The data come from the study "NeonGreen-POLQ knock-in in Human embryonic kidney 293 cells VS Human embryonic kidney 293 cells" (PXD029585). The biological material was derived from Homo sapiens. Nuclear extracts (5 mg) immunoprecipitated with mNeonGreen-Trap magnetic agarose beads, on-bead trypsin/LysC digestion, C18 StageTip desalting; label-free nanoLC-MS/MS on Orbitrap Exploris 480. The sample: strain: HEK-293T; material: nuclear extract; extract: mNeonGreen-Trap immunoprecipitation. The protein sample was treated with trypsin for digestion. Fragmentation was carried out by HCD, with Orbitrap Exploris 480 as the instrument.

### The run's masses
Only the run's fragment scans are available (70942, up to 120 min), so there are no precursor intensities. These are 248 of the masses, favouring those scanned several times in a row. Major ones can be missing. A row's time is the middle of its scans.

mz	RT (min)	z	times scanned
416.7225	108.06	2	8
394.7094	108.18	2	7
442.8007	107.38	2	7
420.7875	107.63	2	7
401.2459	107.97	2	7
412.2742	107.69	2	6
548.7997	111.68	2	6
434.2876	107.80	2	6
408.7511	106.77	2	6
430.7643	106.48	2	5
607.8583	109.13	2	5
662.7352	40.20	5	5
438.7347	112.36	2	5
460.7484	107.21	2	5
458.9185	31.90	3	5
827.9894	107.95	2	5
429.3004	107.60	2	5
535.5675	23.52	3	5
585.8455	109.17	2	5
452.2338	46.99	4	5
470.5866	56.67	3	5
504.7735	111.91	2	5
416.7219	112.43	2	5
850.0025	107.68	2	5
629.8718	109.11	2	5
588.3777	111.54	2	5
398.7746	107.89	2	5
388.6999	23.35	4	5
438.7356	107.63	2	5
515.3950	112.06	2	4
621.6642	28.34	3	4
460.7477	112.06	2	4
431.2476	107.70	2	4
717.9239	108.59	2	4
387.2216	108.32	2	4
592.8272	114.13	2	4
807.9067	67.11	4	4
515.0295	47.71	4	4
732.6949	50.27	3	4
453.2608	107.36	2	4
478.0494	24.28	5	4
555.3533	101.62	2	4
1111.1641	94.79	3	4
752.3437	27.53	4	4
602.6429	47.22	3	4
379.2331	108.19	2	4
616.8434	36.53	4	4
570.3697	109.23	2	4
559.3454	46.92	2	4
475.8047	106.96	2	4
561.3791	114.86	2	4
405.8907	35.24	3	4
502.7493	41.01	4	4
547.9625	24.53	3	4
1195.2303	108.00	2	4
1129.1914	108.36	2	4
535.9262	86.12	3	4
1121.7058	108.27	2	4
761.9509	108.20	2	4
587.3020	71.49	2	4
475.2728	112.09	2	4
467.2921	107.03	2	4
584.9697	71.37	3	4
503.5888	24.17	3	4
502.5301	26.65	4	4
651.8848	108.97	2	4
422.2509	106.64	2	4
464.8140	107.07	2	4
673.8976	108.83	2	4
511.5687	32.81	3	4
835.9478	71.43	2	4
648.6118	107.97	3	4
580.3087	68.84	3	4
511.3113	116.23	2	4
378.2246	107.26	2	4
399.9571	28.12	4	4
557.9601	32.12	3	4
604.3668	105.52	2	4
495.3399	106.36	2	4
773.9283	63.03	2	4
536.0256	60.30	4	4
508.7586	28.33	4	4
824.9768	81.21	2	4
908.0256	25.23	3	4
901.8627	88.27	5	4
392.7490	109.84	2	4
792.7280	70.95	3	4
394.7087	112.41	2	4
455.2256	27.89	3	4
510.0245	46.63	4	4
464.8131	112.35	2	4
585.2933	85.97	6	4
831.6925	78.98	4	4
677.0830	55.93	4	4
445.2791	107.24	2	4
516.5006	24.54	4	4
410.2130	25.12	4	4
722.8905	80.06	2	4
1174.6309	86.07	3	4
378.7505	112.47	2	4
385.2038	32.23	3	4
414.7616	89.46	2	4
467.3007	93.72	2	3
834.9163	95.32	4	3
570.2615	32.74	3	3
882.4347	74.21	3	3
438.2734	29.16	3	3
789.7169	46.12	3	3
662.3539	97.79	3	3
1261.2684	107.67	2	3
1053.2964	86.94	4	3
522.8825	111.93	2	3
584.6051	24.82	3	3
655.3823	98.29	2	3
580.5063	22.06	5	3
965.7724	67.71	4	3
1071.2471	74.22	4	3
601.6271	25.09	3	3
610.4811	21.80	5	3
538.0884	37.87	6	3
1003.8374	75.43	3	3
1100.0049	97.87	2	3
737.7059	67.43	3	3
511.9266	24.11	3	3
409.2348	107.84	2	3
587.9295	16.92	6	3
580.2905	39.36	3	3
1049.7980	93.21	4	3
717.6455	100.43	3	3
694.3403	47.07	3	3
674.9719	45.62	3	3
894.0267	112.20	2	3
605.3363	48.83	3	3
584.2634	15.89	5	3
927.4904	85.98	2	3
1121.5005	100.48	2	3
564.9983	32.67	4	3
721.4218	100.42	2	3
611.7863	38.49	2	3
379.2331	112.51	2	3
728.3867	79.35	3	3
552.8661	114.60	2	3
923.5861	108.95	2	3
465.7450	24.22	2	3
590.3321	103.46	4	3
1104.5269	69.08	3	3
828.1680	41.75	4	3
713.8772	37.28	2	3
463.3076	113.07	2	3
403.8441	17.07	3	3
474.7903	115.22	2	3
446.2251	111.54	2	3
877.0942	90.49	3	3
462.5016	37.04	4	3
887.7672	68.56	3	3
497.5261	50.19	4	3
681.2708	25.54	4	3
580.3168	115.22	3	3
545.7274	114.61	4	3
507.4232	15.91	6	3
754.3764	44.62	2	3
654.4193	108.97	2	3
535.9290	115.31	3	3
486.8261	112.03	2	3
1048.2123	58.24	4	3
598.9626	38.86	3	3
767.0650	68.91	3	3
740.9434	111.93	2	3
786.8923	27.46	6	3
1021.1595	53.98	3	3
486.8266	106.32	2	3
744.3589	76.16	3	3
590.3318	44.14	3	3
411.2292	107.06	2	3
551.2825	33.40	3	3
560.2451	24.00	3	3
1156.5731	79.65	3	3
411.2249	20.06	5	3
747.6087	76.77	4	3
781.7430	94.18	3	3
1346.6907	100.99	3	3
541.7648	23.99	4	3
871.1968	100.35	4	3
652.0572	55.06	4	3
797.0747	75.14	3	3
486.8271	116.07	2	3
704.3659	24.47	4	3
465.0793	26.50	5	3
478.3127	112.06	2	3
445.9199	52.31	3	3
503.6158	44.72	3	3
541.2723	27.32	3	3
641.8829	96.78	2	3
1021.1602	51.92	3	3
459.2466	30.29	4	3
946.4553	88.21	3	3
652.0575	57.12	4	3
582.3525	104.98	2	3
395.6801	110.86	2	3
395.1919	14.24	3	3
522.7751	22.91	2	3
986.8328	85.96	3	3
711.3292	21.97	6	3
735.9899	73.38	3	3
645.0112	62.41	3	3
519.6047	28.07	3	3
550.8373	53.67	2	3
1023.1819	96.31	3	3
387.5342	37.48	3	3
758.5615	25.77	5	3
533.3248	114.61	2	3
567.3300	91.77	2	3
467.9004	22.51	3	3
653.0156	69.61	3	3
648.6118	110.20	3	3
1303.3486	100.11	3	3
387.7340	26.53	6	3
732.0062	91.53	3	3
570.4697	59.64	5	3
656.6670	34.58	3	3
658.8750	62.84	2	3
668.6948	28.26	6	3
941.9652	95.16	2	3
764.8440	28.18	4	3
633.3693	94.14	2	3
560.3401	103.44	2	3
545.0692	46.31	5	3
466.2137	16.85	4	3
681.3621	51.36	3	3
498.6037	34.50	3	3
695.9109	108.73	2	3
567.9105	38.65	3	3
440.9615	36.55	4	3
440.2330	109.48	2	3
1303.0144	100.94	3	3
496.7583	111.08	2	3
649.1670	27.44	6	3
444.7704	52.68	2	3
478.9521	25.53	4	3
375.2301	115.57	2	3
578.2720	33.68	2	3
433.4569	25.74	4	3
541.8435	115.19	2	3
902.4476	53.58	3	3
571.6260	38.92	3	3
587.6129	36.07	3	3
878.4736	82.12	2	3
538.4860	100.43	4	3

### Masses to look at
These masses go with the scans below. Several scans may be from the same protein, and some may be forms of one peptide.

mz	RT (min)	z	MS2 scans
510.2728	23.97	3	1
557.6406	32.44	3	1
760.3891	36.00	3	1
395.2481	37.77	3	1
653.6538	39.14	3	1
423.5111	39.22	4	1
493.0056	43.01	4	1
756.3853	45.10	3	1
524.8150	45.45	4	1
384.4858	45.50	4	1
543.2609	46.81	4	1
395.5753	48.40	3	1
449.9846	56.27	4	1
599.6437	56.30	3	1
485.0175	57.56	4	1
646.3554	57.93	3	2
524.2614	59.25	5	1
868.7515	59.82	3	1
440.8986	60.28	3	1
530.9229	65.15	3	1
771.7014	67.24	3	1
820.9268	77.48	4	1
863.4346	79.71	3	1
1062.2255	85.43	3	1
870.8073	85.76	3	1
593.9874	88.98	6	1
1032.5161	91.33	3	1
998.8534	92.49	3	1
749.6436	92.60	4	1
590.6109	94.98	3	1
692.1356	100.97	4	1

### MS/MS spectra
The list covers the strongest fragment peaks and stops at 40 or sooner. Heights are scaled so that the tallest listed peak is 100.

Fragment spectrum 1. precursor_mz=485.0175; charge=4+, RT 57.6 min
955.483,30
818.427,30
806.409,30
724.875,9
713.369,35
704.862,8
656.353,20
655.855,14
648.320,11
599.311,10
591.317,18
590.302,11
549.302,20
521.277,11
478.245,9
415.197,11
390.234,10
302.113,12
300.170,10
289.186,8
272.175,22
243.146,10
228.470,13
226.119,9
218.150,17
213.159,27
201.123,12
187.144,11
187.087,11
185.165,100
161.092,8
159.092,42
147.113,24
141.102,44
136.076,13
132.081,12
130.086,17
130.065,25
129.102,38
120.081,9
Best hit: LVLWDINKHGLEETAAK
Match probability: 99%
Peak annotations: y1-H2O at 129.10, y1-NH3 at 130.09, y1 at 147.11, imm. W at 159.09, a2 at 185.17, y2-NH3 at 201.12, b2 at 213.16, y2 at 218.15, int. NK at 243.15, int. LW-CO at 272.18, y3 at 289.19, int. LW at 300.17, int. WD at 302.11, y4 at 390.23, int. LWD at 415.20, y9²⁺ at 478.25, y11²⁺ at 599.31, y6 at 648.32, y12²⁺ at 655.86, y12²⁺ isotope at 656.35, y13-NH3²⁺ at 704.86, y13²⁺ at 713.37, y14²⁺ at 806.41, y8 at 818.43, y9 at 955.48

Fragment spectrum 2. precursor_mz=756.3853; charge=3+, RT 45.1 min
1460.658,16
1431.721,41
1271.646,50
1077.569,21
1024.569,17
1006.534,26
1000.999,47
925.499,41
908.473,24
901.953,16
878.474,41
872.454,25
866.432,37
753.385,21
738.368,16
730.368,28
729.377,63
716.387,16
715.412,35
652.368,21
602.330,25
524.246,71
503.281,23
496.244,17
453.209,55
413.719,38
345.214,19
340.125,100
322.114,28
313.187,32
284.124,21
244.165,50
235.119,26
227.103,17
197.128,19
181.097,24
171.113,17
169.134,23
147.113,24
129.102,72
Best hit: SDHLAPSKPADAAQYLQQQAK
Match probability: 99%
Peak annotations: y1-H2O at 129.10, y1 at 147.11, int. PAD at 284.12, int. PSK at 313.19, b3-H2O at 322.11, b3 at 340.13, b4 at 453.21, b5 at 524.25, y5 at 602.33, y6 at 715.41, y16²⁺ at 872.45, y7 at 878.47, y8 at 1006.53, y9 at 1077.57, y13 at 1431.72
Probable co-eluting peptide: SSVKTPEPVVPTAPEPHPTTSTDQPVTPK (4+), giving y2 at 244.17, y3 at 345.21, b5 at 503.28, b7 at 729.38, b9 at 925.50, b10 at 1024.57, y12 at 1271.65

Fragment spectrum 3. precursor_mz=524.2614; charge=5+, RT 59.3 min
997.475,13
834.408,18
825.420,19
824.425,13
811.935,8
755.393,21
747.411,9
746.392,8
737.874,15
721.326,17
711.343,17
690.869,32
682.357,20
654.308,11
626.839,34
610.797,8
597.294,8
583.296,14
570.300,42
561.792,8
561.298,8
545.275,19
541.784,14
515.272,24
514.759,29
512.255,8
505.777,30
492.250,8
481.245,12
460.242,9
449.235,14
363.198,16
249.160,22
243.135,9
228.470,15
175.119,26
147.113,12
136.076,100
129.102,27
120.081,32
Best hit: NRPGSALEKEVESMGAHLNAYSTR
Match probability: 99%
Peak annotations: imm. Y at 136.08, y1 at 175.12, y3 at 363.20, y8²⁺ at 481.25, b5 at 512.26, b10²⁺ at 541.78, y10²⁺ at 545.28, b6 at 583.30, y5 at 597.29, y11²⁺ at 610.80, y12²⁺ at 654.31, y6 at 711.34, y7 at 824.43, b8 at 825.42

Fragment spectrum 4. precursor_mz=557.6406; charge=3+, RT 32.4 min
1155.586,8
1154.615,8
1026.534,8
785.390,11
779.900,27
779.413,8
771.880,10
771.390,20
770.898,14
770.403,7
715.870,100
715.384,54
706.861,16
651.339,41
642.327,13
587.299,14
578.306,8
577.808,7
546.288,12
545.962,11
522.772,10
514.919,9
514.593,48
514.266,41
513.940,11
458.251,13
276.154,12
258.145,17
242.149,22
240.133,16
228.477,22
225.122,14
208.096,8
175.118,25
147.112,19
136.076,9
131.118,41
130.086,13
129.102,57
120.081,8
Best hit: LQKEQLQRELEEK
Match probability: 90%
Peak annotations: y1-H2O at 129.10, y1-NH3 at 130.09, y1 at 147.11, b2-NH3 at 225.12, b2 at 242.15, y2-H2O at 258.15, y2 at 276.15, y9-H2O²⁺ at 577.81, y9-NH3²⁺ at 578.31, y10-H2O²⁺ at 642.33, y10²⁺ at 651.34, y11²⁺ at 715.38, y12-H2O²⁺ at 770.40, y12-NH3²⁺ at 770.90, y12²⁺ at 779.41, y9-H2O at 1154.62

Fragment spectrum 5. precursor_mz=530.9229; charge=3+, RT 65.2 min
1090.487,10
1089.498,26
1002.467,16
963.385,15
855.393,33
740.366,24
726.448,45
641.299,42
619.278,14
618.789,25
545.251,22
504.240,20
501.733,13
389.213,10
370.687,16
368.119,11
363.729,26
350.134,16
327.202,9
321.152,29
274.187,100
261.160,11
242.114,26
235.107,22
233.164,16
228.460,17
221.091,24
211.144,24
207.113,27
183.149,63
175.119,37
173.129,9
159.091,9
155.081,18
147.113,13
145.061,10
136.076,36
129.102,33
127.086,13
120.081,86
Best hit: SGPLFSFDVHDDVR
Match probability: 99%
Peak annotations: imm. F at 120.08, int. GP-CO at 127.09, b2 at 145.06, int. GP at 155.08, y1 at 175.12, int. PL-CO at 183.15, int. FS-CO at 207.11, int. PL at 211.14, int. LF-CO at 233.16, int. FS at 235.11, b3 at 242.11, int. LF at 261.16, y2 at 274.19, y5²⁺ at 321.15, int. SFD at 350.13, int. HDD at 368.12, y6²⁺ at 370.69, y3 at 389.21, y8²⁺ at 501.73, y4 at 504.24, y9²⁺ at 545.25, y10²⁺ at 618.79, y5 at 641.30, y6 at 740.37, y7 at 855.39, y8 at 1002.47, y9 at 1089.50

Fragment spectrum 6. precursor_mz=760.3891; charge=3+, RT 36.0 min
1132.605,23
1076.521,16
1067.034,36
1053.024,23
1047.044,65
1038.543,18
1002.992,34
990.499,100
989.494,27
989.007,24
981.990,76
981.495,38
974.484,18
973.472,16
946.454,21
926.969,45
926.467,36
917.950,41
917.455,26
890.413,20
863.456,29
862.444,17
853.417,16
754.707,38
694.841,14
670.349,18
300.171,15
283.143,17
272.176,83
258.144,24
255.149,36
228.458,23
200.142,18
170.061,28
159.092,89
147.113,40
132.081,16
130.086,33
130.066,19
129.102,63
Best hit: WLQQEEEERRHQELLQK
Match probability: 90%
Peak annotations: y1-H2O at 129.10, y1-NH3 at 130.09, y1 at 147.11, imm. W at 159.09, y2-NH3 at 258.14, a2 at 272.18, b2 at 300.17, prec-NH3³⁺ at 754.71, y13²⁺ at 862.44, y14-H2O²⁺ at 917.46, y14-NH3²⁺ at 917.95, y14²⁺ at 926.47, y14²⁺ isotope at 926.97, b14²⁺ at 946.45, y15-H2O²⁺ at 981.50, y15-NH3²⁺ at 981.99, y15²⁺ at 990.50, b15²⁺ at 1002.99, y16-NH3²⁺ at 1038.54, y16²⁺ at 1047.04, b16²⁺ at 1067.03

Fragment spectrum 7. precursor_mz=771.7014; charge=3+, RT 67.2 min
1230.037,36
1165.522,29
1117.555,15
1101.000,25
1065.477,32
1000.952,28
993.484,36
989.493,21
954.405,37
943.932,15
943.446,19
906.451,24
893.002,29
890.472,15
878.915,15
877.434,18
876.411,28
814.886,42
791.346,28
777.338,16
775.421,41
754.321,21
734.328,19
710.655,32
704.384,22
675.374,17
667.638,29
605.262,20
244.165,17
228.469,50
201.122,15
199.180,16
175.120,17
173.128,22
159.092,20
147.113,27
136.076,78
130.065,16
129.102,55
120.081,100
Best hit: RDFADWYLEQLNSDREQK
Match probability: 90%
Peak annotations: imm. F at 120.08, y1-H2O at 129.10, imm. Y at 136.08, y1 at 147.11, imm. W at 159.09, b5 at 605.26, b6 at 791.35, y7 at 876.41, b7 at 954.41, y8 at 989.49, y9 at 1117.56

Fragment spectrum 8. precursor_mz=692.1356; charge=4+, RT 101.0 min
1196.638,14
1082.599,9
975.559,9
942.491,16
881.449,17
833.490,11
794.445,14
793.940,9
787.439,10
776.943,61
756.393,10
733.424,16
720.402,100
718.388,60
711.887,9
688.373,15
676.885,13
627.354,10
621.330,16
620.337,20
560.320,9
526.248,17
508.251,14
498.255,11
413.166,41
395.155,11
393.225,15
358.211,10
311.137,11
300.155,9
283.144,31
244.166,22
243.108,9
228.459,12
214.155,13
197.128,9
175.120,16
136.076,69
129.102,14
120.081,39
Best hit: QLLADIIQFHPGDTLKEILSLSASR
Match probability: 60%
Competing matches: other, probability 40%
Peak annotations: imm. F at 120.08, y1 at 175.12, a2 at 214.16, y7-H2O²⁺ at 358.21, y6 at 620.34, y7 at 733.42, y15²⁺ at 793.94, y15²⁺ isotope at 794.45, y9 at 975.56

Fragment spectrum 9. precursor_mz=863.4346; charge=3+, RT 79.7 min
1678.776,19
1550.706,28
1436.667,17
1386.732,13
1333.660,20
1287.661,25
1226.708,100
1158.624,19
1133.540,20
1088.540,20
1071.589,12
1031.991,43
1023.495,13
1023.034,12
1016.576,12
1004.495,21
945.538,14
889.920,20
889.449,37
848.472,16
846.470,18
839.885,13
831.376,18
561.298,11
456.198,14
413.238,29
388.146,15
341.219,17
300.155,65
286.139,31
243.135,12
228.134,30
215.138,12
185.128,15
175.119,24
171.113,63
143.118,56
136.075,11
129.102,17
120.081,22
Best hit: AVELLGDIVQNCSLEDSQIEKER
Match probability: 99%
Peak annotations: a2 at 143.12, b2 at 171.11, y1 at 175.12, int. EL-CO at 215.14, int. VQ at 228.13, int. EL at 243.14, int. LGD at 286.14, b3 at 300.16, int. IVQ at 341.22, b4 at 413.24, y4 at 561.30, y14-NH3²⁺ at 831.38, y14²⁺ at 839.89, y8 at 1004.50, y18²⁺ at 1031.99, y19²⁺ at 1088.54, y9 at 1133.54, y11 at 1333.66, y12 at 1436.67, y13 at 1550.71, y14 at 1678.78
Probable co-eluting peptide: SGNELPLAVASTADLIR (2+), giving b4 at 388.15, y8 at 846.47, y9 at 945.54, y10 at 1016.58, y12 at 1226.71

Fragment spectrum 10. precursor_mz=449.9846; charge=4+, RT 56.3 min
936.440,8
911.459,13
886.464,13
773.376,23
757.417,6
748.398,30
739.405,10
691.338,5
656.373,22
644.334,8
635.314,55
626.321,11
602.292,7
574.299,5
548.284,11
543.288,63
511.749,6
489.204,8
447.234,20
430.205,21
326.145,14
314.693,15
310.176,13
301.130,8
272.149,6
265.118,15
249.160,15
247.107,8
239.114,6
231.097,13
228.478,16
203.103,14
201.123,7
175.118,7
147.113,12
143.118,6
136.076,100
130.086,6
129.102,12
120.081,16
Best hit: LSRADLTEYLSTHYK
Match probability: 99%
Peak annotations: y1-H2O at 129.10, y1-NH3 at 130.09, imm. Y at 136.08, y1 at 147.11, b2 at 201.12, int. TE-CO at 203.10, int. TE at 231.10, int. TH at 239.11, b5²⁺ at 272.15, int. HY at 301.13, y2 at 310.18, int. STH at 326.15, y3-NH3 at 430.21, y3 at 447.23, y8-H2O²⁺ at 511.75, b5 at 543.29, y4 at 548.28, y5 at 635.31, b6 at 656.37, b7-H2O at 739.41, y6 at 748.40, b7 at 757.42, b8 at 886.46, y7 at 911.46

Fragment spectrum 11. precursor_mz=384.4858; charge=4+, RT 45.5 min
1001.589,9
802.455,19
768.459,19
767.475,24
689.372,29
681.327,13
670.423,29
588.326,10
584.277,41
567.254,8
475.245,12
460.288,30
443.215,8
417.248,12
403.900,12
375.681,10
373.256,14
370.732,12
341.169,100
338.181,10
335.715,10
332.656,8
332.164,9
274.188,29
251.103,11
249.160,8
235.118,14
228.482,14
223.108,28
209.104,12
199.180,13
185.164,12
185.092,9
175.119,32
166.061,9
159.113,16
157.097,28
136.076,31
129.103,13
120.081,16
Best hit: ILVHAPHPPLSVVR
Match probability: 99%
Peak annotations: y1 at 175.12, a2 at 199.18, y2 at 274.19, y6²⁺ at 335.72, y3 at 373.26, y11³⁺ at 403.90, int. HAPH at 443.22, y4 at 460.29, y6 at 670.42, y7 at 767.48, y9 at 1001.59

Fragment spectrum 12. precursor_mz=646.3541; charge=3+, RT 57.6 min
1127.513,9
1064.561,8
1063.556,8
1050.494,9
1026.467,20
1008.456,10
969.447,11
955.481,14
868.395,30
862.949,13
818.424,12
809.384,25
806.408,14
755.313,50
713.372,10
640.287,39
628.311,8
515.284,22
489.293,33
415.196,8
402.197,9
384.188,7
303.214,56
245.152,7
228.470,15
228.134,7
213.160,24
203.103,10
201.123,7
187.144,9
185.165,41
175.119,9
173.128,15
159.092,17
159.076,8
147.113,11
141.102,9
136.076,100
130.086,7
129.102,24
Same neutral mass as scan 1, at another charge and at about the same time. The peaks in common include that scan's b2, y1, y8, y9, y13²⁺ and y14²⁺.
Best hit: LVLWDINKHGLEETAAK
Match probability: 90%
Peak annotations: y1-H2O at 129.10, y1-NH3 at 130.09, y1 at 147.11, imm. W at 159.09, a2 at 185.17, y2-NH3 at 201.12, b2 at 213.16, int. LWD at 415.20, y13²⁺ at 713.37, y14²⁺ at 806.41, y8 at 818.42, y15²⁺ at 862.95, y9 at 955.48

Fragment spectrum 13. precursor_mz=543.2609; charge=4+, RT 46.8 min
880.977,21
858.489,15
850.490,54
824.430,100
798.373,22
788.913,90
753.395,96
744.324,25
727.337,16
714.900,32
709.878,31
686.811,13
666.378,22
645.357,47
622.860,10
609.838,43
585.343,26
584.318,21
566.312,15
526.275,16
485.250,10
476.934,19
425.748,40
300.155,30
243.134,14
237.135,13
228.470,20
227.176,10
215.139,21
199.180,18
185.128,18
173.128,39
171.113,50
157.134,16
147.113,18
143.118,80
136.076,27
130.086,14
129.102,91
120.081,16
Best hit: VHTFVVDCSNREDIYSSAK
Match probability: 90%
Peak annotations: imm. F at 120.08, y1-H2O at 129.10, y1-NH3 at 130.09, imm. Y at 136.08, y1 at 147.11, b2 at 237.14, b4 at 485.25, b5-H2O at 566.31, b5 at 584.32, y12²⁺ at 686.81, y13²⁺ at 744.32

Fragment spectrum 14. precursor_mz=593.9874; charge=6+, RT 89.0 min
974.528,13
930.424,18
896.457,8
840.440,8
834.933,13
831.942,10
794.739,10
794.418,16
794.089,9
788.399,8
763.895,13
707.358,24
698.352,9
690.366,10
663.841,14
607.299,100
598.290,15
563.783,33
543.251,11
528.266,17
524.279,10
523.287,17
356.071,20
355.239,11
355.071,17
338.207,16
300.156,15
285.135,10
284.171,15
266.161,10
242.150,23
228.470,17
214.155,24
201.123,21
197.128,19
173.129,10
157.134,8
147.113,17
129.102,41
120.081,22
Best hit: QLLADIIQFHPGDTLKEILSLSASREQEAAHK
Match probability: 90%
Peak annotations: imm. F at 120.08, y1-H2O at 129.10, y1 at 147.11, int. LS-CO at 173.13, int. LS at 201.12, a2 at 214.16, b2 at 242.15, y2-H2O at 266.16, y2 at 284.17, int. FH at 285.14, int. LAD at 300.16, b3-NH3 at 338.21, b5-H2O at 523.29, y9²⁺ at 528.27, int. REQE at 543.25, y10²⁺ at 563.78, y11-H2O²⁺ at 598.29, y11²⁺ at 607.30, y12²⁺ at 663.84, y13-H2O²⁺ at 698.35, y13²⁺ at 707.36, y14²⁺ at 763.90, y22³⁺ at 794.09, y22³⁺ isotope at 794.42, b15²⁺ at 831.94

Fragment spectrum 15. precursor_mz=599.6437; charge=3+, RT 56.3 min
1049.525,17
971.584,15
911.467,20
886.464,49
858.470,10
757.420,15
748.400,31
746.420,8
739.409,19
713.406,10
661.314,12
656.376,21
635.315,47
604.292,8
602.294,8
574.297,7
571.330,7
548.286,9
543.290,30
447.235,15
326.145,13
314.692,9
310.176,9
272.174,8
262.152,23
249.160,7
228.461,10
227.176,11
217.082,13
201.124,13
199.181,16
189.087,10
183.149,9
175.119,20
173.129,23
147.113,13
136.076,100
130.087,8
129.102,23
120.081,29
Same neutral mass as scan 10, at another charge and at about the same time. Shared peaks include scan 10's b8, y1, y2, y3, y4, y5, y6 and y7.
Best hit: LSRADLTEYLSTHYK
Match probability: 99%
Peak annotations: y1-H2O at 129.10, y1-NH3 at 130.09, imm. Y at 136.08, y1 at 147.11, a2 at 173.13, int. ST at 189.09, b2 at 201.12, y2 at 310.18, int. STH at 326.15, y3 at 447.24, b5 at 543.29, y4 at 548.29, y5 at 635.32, b6 at 656.38, b7-H2O at 739.41, y6 at 748.40, b7 at 757.42, a8 at 858.47, b8 at 886.46, y7 at 911.47, b9 at 1049.53

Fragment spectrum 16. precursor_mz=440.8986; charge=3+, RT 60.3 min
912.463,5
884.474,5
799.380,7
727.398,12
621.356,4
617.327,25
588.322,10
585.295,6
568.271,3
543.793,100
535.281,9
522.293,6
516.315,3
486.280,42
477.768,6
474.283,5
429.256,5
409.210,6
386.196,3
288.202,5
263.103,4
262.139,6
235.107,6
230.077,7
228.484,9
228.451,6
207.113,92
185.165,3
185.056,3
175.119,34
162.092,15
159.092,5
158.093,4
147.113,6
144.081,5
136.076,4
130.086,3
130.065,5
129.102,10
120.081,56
Best hit: SFDNIRNWIR
Match probability: 99%
Peak annotations: imm. F at 120.08, y1-NH3 at 158.09, imm. W at 159.09, y1 at 175.12, a2 at 207.11, int. DN at 230.08, b2 at 235.11, int. FD at 263.10, y2 at 288.20, y6²⁺ at 429.26, y3 at 474.28, y7-NH3²⁺ at 477.77, y7²⁺ at 486.28, y8-NH3²⁺ at 535.28, y8²⁺ at 543.79, y4 at 588.32, y9²⁺ at 617.33, y5-NH3 at 727.40
Probable co-eluting peptide: DKLNNLVLFDK (3+), giving y1 at 147.11, y2 at 262.14, y3 at 409.21, y4 at 522.29, b5 at 585.30, y5 at 621.36

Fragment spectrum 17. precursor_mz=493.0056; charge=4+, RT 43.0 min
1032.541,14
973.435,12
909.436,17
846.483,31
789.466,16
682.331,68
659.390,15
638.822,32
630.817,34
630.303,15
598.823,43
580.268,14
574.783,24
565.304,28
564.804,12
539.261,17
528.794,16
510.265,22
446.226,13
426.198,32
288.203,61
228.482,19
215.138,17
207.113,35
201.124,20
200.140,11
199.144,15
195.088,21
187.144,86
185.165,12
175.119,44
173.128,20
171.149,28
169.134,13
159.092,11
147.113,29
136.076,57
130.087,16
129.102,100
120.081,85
Best hit: EAKDPGSDISAFKLPEHK
Match probability: 60%
Competing matches: other, probability 40%
Peak annotations: imm. F at 120.08, y1-H2O at 129.10, y1-NH3 at 130.09, y1 at 147.11, y3²⁺ at 207.11, b4-H2O at 426.20, y4 at 510.27, y9²⁺ at 528.79, b6-H2O at 580.27

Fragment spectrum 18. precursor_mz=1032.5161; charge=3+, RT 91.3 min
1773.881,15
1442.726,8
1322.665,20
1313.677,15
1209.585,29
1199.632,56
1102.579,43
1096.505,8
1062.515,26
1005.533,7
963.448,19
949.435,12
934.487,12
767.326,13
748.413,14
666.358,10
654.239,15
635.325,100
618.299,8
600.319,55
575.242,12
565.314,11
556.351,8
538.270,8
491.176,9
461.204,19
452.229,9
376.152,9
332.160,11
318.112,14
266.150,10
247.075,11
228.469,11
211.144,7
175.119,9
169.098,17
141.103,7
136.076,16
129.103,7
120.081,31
Best hit: IPYDDYPVVFLPAYENPPAWIPPHER
Match probability: 99%
Peak annotations: imm. F at 120.08, imm. Y at 136.08, int. PA-CO at 141.10, int. PA at 169.10, y1 at 175.12, b2 at 211.14, int. PPA at 266.15, int. PAY at 332.16, int. PYD at 376.15, int. PPAW at 452.23, int. PAYE at 461.20, int. PYDD at 491.18, y4 at 538.27, int. PVVFL at 556.35, int. PPAWI at 565.31, y10²⁺ at 600.32, y5-NH3 at 618.30, y5 at 635.33, int. PYDDY at 654.24, y6 at 748.41, b6 at 767.33, y7 at 934.49, b8 at 963.45, y8 at 1005.53, b9 at 1062.52, y9 at 1102.58, y10 at 1199.63, b10 at 1209.59, y11 at 1313.68, b11 at 1322.67, y12 at 1442.73, y15 at 1773.88

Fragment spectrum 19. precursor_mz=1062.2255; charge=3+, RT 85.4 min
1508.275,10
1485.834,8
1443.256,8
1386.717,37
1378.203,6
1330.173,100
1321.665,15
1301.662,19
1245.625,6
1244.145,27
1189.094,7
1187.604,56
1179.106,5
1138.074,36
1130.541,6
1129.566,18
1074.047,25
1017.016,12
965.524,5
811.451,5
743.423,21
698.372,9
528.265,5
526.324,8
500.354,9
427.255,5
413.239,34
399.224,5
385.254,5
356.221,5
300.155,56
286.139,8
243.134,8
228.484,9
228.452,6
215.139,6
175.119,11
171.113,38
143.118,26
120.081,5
Compared with scan 9, this peptide measures about 596.37 Da heavier. Shared peaks include scan 9's b2, b3, b4 and y1. Shifted by that mass, divided by the ion's charge: that scan's y14²⁺ to 1138.07 (y19²⁺ here), y18²⁺ to 1330.17 (y23²⁺ here), y19²⁺ to 1386.72 (y24²⁺ here).
Best hit: AVELLGDIVQNCSLEDSQIEKERDVILR
Match probability: 99%
Peak annotations: a2 at 143.12, b2 at 171.11, y1 at 175.12, int. EL-CO at 215.14, int. EL at 243.13, int. LGD at 286.14, b3 at 300.16, int. LLGD at 399.22, b4 at 413.24, y4 at 500.35, b5 at 526.32, b7 at 698.37, y12²⁺ at 743.42, b8 at 811.45, y16²⁺ at 965.52, y17²⁺ at 1017.02, y18²⁺ at 1074.05, y19-NH3²⁺ at 1129.57, y19²⁺ at 1138.07, y20²⁺ at 1187.60, y21²⁺ at 1244.15, y22²⁺ at 1301.66, y23-NH3²⁺ at 1321.67, y23²⁺ at 1330.17, y24-NH3²⁺ at 1378.20, y24²⁺ at 1386.72, y25²⁺ at 1443.26, y12 at 1485.83

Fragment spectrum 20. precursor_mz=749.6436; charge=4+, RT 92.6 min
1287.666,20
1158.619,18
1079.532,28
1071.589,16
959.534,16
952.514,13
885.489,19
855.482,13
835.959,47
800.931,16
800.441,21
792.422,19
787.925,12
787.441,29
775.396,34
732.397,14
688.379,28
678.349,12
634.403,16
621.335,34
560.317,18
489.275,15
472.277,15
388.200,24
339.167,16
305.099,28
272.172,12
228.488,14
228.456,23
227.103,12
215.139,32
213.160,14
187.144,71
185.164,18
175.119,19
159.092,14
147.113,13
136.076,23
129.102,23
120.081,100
Best hit: ASPETTLSSGFFVAVIERVEVPSSASQAK isolated at M+1
Match probability: 60%
Competing matches: other, probability 40%
Peak annotations: imm. F at 120.08, y1-H2O at 129.10, y1 at 147.11, y8²⁺ at 388.20, y12-NH3²⁺ at 621.34, y7 at 678.35, y8 at 775.40, y15²⁺ at 800.44, y16²⁺ at 835.96, y17²⁺ at 885.49

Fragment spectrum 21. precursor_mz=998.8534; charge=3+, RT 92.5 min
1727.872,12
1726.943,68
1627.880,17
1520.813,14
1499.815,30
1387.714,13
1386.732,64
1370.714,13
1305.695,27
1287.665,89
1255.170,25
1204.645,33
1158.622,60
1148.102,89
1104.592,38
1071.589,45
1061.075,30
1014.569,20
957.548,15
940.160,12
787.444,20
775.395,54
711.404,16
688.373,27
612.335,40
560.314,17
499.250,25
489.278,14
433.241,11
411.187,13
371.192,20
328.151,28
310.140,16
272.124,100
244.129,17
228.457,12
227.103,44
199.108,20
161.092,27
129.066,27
Best hit: ASPETTLSSGFFVAVIERVEVPSSASQAK
Match probability: 90%
Peak annotations: y5-NH3²⁺ at 244.13, int. PSS at 272.12, int. PET-H2O at 310.14, int. PET at 328.15, int. VPSS at 371.19, y4 at 433.24, y8 at 775.40, y20²⁺ at 1061.08, y21²⁺ at 1104.59, y22²⁺ at 1148.10, y23²⁺ at 1204.65, y24²⁺ at 1255.17, y25²⁺ at 1305.70, y13 at 1387.71

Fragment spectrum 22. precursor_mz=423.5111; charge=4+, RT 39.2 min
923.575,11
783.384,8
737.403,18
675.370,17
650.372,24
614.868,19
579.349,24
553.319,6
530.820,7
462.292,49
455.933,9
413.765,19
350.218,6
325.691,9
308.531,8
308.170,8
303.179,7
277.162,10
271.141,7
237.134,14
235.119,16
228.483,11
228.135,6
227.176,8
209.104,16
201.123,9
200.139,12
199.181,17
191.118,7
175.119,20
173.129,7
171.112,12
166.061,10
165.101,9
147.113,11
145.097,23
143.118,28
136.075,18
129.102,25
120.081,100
Compared with scan 11, this peptide measures about 156.10 Da heavier. The peaks in common include that scan's y1. Moved by the same mass, divided by the ion's charge: that scan's y6²⁺ to 413.77 (y7²⁺ here), y7 to 923.58 (y8 here), y11³⁺ to 455.93 (y12³⁺ here).
Best hit: ILVHAPHPPLSVVRR
Match probability: 99%
Peak annotations: y1 at 175.12, a2 at 199.18, b2 at 227.18, int. VHA at 308.17, y8³⁺ at 308.53, int. LVH at 350.22, y7²⁺ at 413.77, y12³⁺ at 455.93, y8²⁺ at 462.29, y9²⁺ at 530.82, y10²⁺ at 579.35, y11²⁺ at 614.87, y8 at 923.58

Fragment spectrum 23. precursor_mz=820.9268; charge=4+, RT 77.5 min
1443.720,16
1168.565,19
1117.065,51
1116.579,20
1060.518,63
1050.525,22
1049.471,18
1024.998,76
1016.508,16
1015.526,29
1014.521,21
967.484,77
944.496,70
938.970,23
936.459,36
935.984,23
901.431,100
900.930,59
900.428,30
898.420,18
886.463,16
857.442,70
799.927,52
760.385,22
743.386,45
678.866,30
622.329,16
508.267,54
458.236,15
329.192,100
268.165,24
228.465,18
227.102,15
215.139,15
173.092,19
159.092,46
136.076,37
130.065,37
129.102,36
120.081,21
Best hit: AGLQEGDQVLAVNDVDFQDIEHSKAVEILK
Match probability: 60%
Competing matches: other, probability 40%
Peak annotations: imm. F at 120.08, y1-H2O at 129.10, y15²⁺ at 886.46, b9 at 898.42, y16²⁺ at 935.98, y18²⁺ at 1050.53
Probable co-eluting peptide: TKETSVNWCLADGYDLEILDGTRGTVDGPR (4+), giving y3 at 329.19, b7 at 760.39, y10 at 1015.53, b9 at 1049.47

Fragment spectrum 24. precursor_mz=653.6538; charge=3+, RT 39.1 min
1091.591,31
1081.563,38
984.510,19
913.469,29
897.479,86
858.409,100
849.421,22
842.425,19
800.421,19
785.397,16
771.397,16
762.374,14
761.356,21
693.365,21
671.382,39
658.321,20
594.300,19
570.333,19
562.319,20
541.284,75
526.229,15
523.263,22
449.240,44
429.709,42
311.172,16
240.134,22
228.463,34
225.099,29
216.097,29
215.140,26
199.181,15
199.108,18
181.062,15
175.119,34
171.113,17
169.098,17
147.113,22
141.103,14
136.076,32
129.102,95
Best hit: IEKEDGLTSQPGNEQWK
Match probability: 90%
Peak annotations: y1-H2O at 129.10, y1 at 147.11, a2 at 215.14, y7²⁺ at 429.71, y6 at 761.36, b7 at 785.40, y7 at 858.41

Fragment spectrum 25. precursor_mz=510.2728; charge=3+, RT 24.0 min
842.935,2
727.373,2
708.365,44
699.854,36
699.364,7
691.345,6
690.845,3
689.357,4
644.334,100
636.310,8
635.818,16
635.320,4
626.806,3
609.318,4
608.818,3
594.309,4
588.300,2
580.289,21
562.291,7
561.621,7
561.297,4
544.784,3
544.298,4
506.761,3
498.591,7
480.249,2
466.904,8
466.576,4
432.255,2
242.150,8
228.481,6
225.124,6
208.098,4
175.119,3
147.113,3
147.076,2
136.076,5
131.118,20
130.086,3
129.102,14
Best hit: LQAERELQEREK
Match probability: 99%
Peak annotations: y1-H2O at 129.10, y1-NH3 at 130.09, y1 at 147.11, b2-NH3 at 225.12, b2 at 242.15, y3 at 432.26, y8²⁺ at 544.30, y4 at 561.30, y9²⁺ at 608.82, y9²⁺ isotope at 609.32, y10-NH3²⁺ at 635.82, y10²⁺ at 644.33, y5 at 689.36, y11-H2O²⁺ at 699.36, y11-NH3²⁺ at 699.85, y11²⁺ at 708.37, b6 at 727.37

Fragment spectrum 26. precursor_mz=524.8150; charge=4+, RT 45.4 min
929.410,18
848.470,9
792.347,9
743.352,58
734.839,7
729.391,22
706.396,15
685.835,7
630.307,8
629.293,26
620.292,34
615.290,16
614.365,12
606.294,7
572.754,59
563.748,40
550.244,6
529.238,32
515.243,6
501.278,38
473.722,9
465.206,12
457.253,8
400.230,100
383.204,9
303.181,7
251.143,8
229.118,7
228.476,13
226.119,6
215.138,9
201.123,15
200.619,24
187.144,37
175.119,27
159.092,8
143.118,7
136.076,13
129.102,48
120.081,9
Best hit: TITLKKPPGAQLGFNIRGGK
Match probability: 60%
Competing matches: other, probability 40%
Peak annotations: imm. F at 120.08, y1-H2O at 129.10, a2 at 187.14, y4-NH3²⁺ at 200.62, b2 at 215.14, int. PGA at 226.12, y4-NH3 at 400.23, y14²⁺ at 706.40, y8 at 848.47

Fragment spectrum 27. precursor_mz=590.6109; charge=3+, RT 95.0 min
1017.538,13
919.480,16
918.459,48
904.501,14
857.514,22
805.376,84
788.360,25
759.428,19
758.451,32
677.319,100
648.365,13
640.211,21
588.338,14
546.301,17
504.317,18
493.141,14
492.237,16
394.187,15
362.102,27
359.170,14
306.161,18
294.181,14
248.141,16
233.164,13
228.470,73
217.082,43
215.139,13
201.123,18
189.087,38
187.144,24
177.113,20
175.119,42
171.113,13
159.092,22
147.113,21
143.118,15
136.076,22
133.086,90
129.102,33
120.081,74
Best hit: IDDMMFVLQGQWMR
Match probability: 99%
Peak annotations: imm. F at 120.08, imm. W at 159.09, y1 at 175.12, a2 at 201.12, y2 at 306.16, int. DDM at 362.10, y3 at 492.24, int. DDMM at 493.14, y5 at 677.32, y6-NH3 at 788.36, y6 at 805.38, y7 at 918.46, y8 at 1017.54

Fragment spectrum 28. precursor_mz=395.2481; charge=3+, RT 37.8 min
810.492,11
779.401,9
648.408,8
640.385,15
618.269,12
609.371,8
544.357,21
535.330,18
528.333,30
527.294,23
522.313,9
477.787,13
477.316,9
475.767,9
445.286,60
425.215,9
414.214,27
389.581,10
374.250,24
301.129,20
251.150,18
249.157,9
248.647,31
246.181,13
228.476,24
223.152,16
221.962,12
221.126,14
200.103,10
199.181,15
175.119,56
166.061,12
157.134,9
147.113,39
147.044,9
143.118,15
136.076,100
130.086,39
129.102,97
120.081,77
Best hit: YHLLLVAAKR
Match probability: 99%
Peak annotations: imm. Y at 136.08, y1 at 175.12, y4²⁺ at 223.15, b2 at 301.13, y3 at 374.25, b3 at 414.21, y4 at 445.29, int. HLLL at 477.32, b4 at 527.29, y5 at 544.36, b5 at 640.39, b7 at 810.49

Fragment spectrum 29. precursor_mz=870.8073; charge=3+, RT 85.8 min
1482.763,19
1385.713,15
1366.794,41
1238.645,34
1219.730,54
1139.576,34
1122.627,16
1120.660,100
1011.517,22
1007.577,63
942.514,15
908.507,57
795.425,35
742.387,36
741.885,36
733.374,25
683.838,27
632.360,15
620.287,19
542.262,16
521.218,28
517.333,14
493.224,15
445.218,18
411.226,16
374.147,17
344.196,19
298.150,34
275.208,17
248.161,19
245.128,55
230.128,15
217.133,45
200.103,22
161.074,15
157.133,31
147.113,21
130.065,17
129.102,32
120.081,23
Best hit: AQELGLVELLEKEEVQAGVAAANTK
Match probability: 60%
Competing matches: other, probability 40%
Peak annotations: y1-H2O at 129.10, y1 at 147.11, b2 at 200.10, y2 at 248.16, y3-H2O at 344.20
Probable co-eluting peptide: GMGGAFVLVLYDEIKK (2+), giving y2 at 275.21, b5 at 374.15, y4 at 517.33, b6 at 521.22, b7 at 620.29, y5 at 632.36, b8 at 733.37, y6 at 795.43, y7 at 908.51, y8 at 1007.58, y9 at 1120.66, y10 at 1219.73, y11 at 1366.79

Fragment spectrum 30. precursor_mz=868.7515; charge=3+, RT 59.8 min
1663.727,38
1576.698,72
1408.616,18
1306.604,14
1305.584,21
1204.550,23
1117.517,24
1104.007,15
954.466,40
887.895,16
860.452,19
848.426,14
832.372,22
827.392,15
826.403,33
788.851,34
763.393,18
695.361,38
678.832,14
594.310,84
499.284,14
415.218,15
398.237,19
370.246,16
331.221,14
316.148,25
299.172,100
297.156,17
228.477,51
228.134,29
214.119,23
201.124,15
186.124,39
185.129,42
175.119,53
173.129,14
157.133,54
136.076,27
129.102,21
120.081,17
Best hit: ALNVTVDVQSPACTSYQMTPQGHR isolated at M+1
Match probability: 99%
Peak annotations: imm. Y at 136.08, a2 at 157.13, int. VT-CO at 173.13, y1 at 175.12, b2 at 185.13, int. NV-CO at 186.12, int. VT at 201.12, int. NV at 214.12, int. LN at 228.13, b3 at 299.17, int. TVD at 316.15, a4 at 370.25, b4 at 398.24, int. VTVD at 415.22, b5 at 499.28, y5 at 594.31, y6 at 695.36, y14²⁺ at 788.85, y7 at 826.40, y15²⁺ at 832.37, y16-NH3²⁺ at 887.90, y8 at 954.47, y9 at 1117.52, y10 at 1204.55, y11 at 1305.58, y12 at 1408.62, y14 at 1576.70, y15 at 1663.73

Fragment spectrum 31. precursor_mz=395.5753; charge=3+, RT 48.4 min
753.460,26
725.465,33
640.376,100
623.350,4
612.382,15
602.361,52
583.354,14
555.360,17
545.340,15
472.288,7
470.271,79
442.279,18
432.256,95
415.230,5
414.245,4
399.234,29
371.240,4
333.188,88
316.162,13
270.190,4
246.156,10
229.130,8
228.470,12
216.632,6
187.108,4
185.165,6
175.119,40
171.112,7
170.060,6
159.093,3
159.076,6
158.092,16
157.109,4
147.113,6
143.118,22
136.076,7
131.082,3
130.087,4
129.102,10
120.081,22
Best hit: RLEALGLVSAR
Match probability: 99%
Peak annotations: int. SA-CO at 131.08, int. LG-CO at 143.12, y1-H2O at 157.11, y1-NH3 at 158.09, int. SA at 159.08, int. LG at 171.11, y1 at 175.12, int. VS at 187.11, y4²⁺ at 216.63, y2-NH3 at 229.13, y2 at 246.16, b2 at 270.19, y3-NH3 at 316.16, y3 at 333.19, a3 at 371.24, b3 at 399.23, y4-H2O at 414.25, y4-NH3 at 415.23, y4 at 432.26, a4 at 442.28, b4 at 470.27, y5 at 545.34, a5 at 555.36, b5 at 583.35, y6 at 602.36, a6 at 612.38, b6-NH3 at 623.35, b6 at 640.38, a7 at 725.47, b7 at 753.46

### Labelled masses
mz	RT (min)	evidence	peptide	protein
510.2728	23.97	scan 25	LQAERELQEREK	INCENP
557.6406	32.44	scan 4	LQKEQLQRELEEK	INCENP
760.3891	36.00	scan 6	WLQQEEEERRHQELLQK	INCENP
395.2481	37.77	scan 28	YHLLLVAAKR	IQGAP3
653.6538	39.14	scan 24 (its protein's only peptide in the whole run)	IEKEDGLTSQPGNEQWK	ZRANB3 (rests on one peptide)
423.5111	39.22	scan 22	ILVHAPHPPLSVVRR	IQGAP3
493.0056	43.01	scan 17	EAKDPGSDISAFKLPEHK (uncertain)	ERI2, if the peptide is right
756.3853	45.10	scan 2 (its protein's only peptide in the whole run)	SDHLAPSKPADAAQYLQQQAK	FOXB1 (rests on one peptide)
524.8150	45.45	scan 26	TITLKKPPGAQLGFNIRGGK (uncertain)	PDZD11, if the peptide is right
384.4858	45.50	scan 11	ILVHAPHPPLSVVR	IQGAP3
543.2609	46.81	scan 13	VHTFVVDCSNREDIYSSAK	HSD17B11
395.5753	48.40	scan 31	RLEALGLVSAR	IQGAP3
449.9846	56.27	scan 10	LSRADLTEYLSTHYK	UQCRC1
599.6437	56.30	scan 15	LSRADLTEYLSTHYK	UQCRC1
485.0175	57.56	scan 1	LVLWDINKHGLEETAAK	HSD17B11
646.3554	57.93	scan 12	LVLWDINKHGLEETAAK	HSD17B11
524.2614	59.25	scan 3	NRPGSALEKEVESMGAHLNAYSTR	UQCRC1
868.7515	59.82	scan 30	ALNVTVDVQSPACTSYQMTPQGHR isolated at M+1	INCENP
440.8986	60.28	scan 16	SFDNIRNWIR	RAB8A
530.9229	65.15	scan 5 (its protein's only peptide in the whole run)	SGPLFSFDVHDDVR	FAM50B (rests on one peptide)
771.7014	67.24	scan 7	RDFADWYLEQLNSDREQK	IQGAP3
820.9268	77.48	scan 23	AGLQEGDQVLAVNDVDFQDIEHSKAVEILK (uncertain)	PDZD11, if the peptide is right
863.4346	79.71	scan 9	AVELLGDIVQNCSLEDSQIEKER	UQCRC1
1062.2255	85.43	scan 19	AVELLGDIVQNCSLEDSQIEKERDVILR	UQCRC1
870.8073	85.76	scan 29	AQELGLVELLEKEEVQAGVAAANTK (uncertain)	IQGAP3, if the peptide is right
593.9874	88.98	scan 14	QLLADIIQFHPGDTLKEILSLSASREQEAAHK	IQGAP3
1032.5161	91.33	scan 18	IPYDDYPVVFLPAYENPPAWIPPHER	PDZD11
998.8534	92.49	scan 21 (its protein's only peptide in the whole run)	ASPETTLSSGFFVAVIERVEVPSSASQAK	NSUN5 (rests on one peptide)
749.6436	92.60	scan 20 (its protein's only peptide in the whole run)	ASPETTLSSGFFVAVIERVEVPSSASQAK isolated at M+1 (uncertain)	NSUN5, if the peptide is right (rests on one peptide)
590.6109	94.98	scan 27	IDDMMFVLQGQWMR	UQCRC1
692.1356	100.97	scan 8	QLLADIIQFHPGDTLKEILSLSASR (uncertain)	IQGAP3, if the peptide is right

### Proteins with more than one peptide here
- Scans 1, 12 and 13: 2 peptides of Estradiol 17-beta-dehydrogenase 11 (HSD17B11, Q8NBQ5). These scans cover residues 63-79 and 87-105 of its 300 residues.
- Scans 3, 9, 10, 15, 19 and 27: 5 peptides of Cytochrome b-c1 complex subunit 1, mitochondrial (UQCRC1, P31930). These scans cover residues 103-126, 143-170, 211-225 and 365-378 of its 480 residues.
- Scans 4, 6, 25 and 30: 4 peptides of Inner centromere protein (INCENP, Q9NQS7). These scans cover residues 650-666, 731-742, 746-758 and 789-812 of its 918 residues.
- Scans 7, 11, 14, 22, 28 and 31: 6 peptides of Ras GTPase-activating-like protein IQGAP3 (IQGAP3, Q86VI3). These scans cover residues 328-345, 565-574, 842-856, 1371-1402 and 1446-1456 of its 1631 residues. Scans 8 and 29 may belong here too.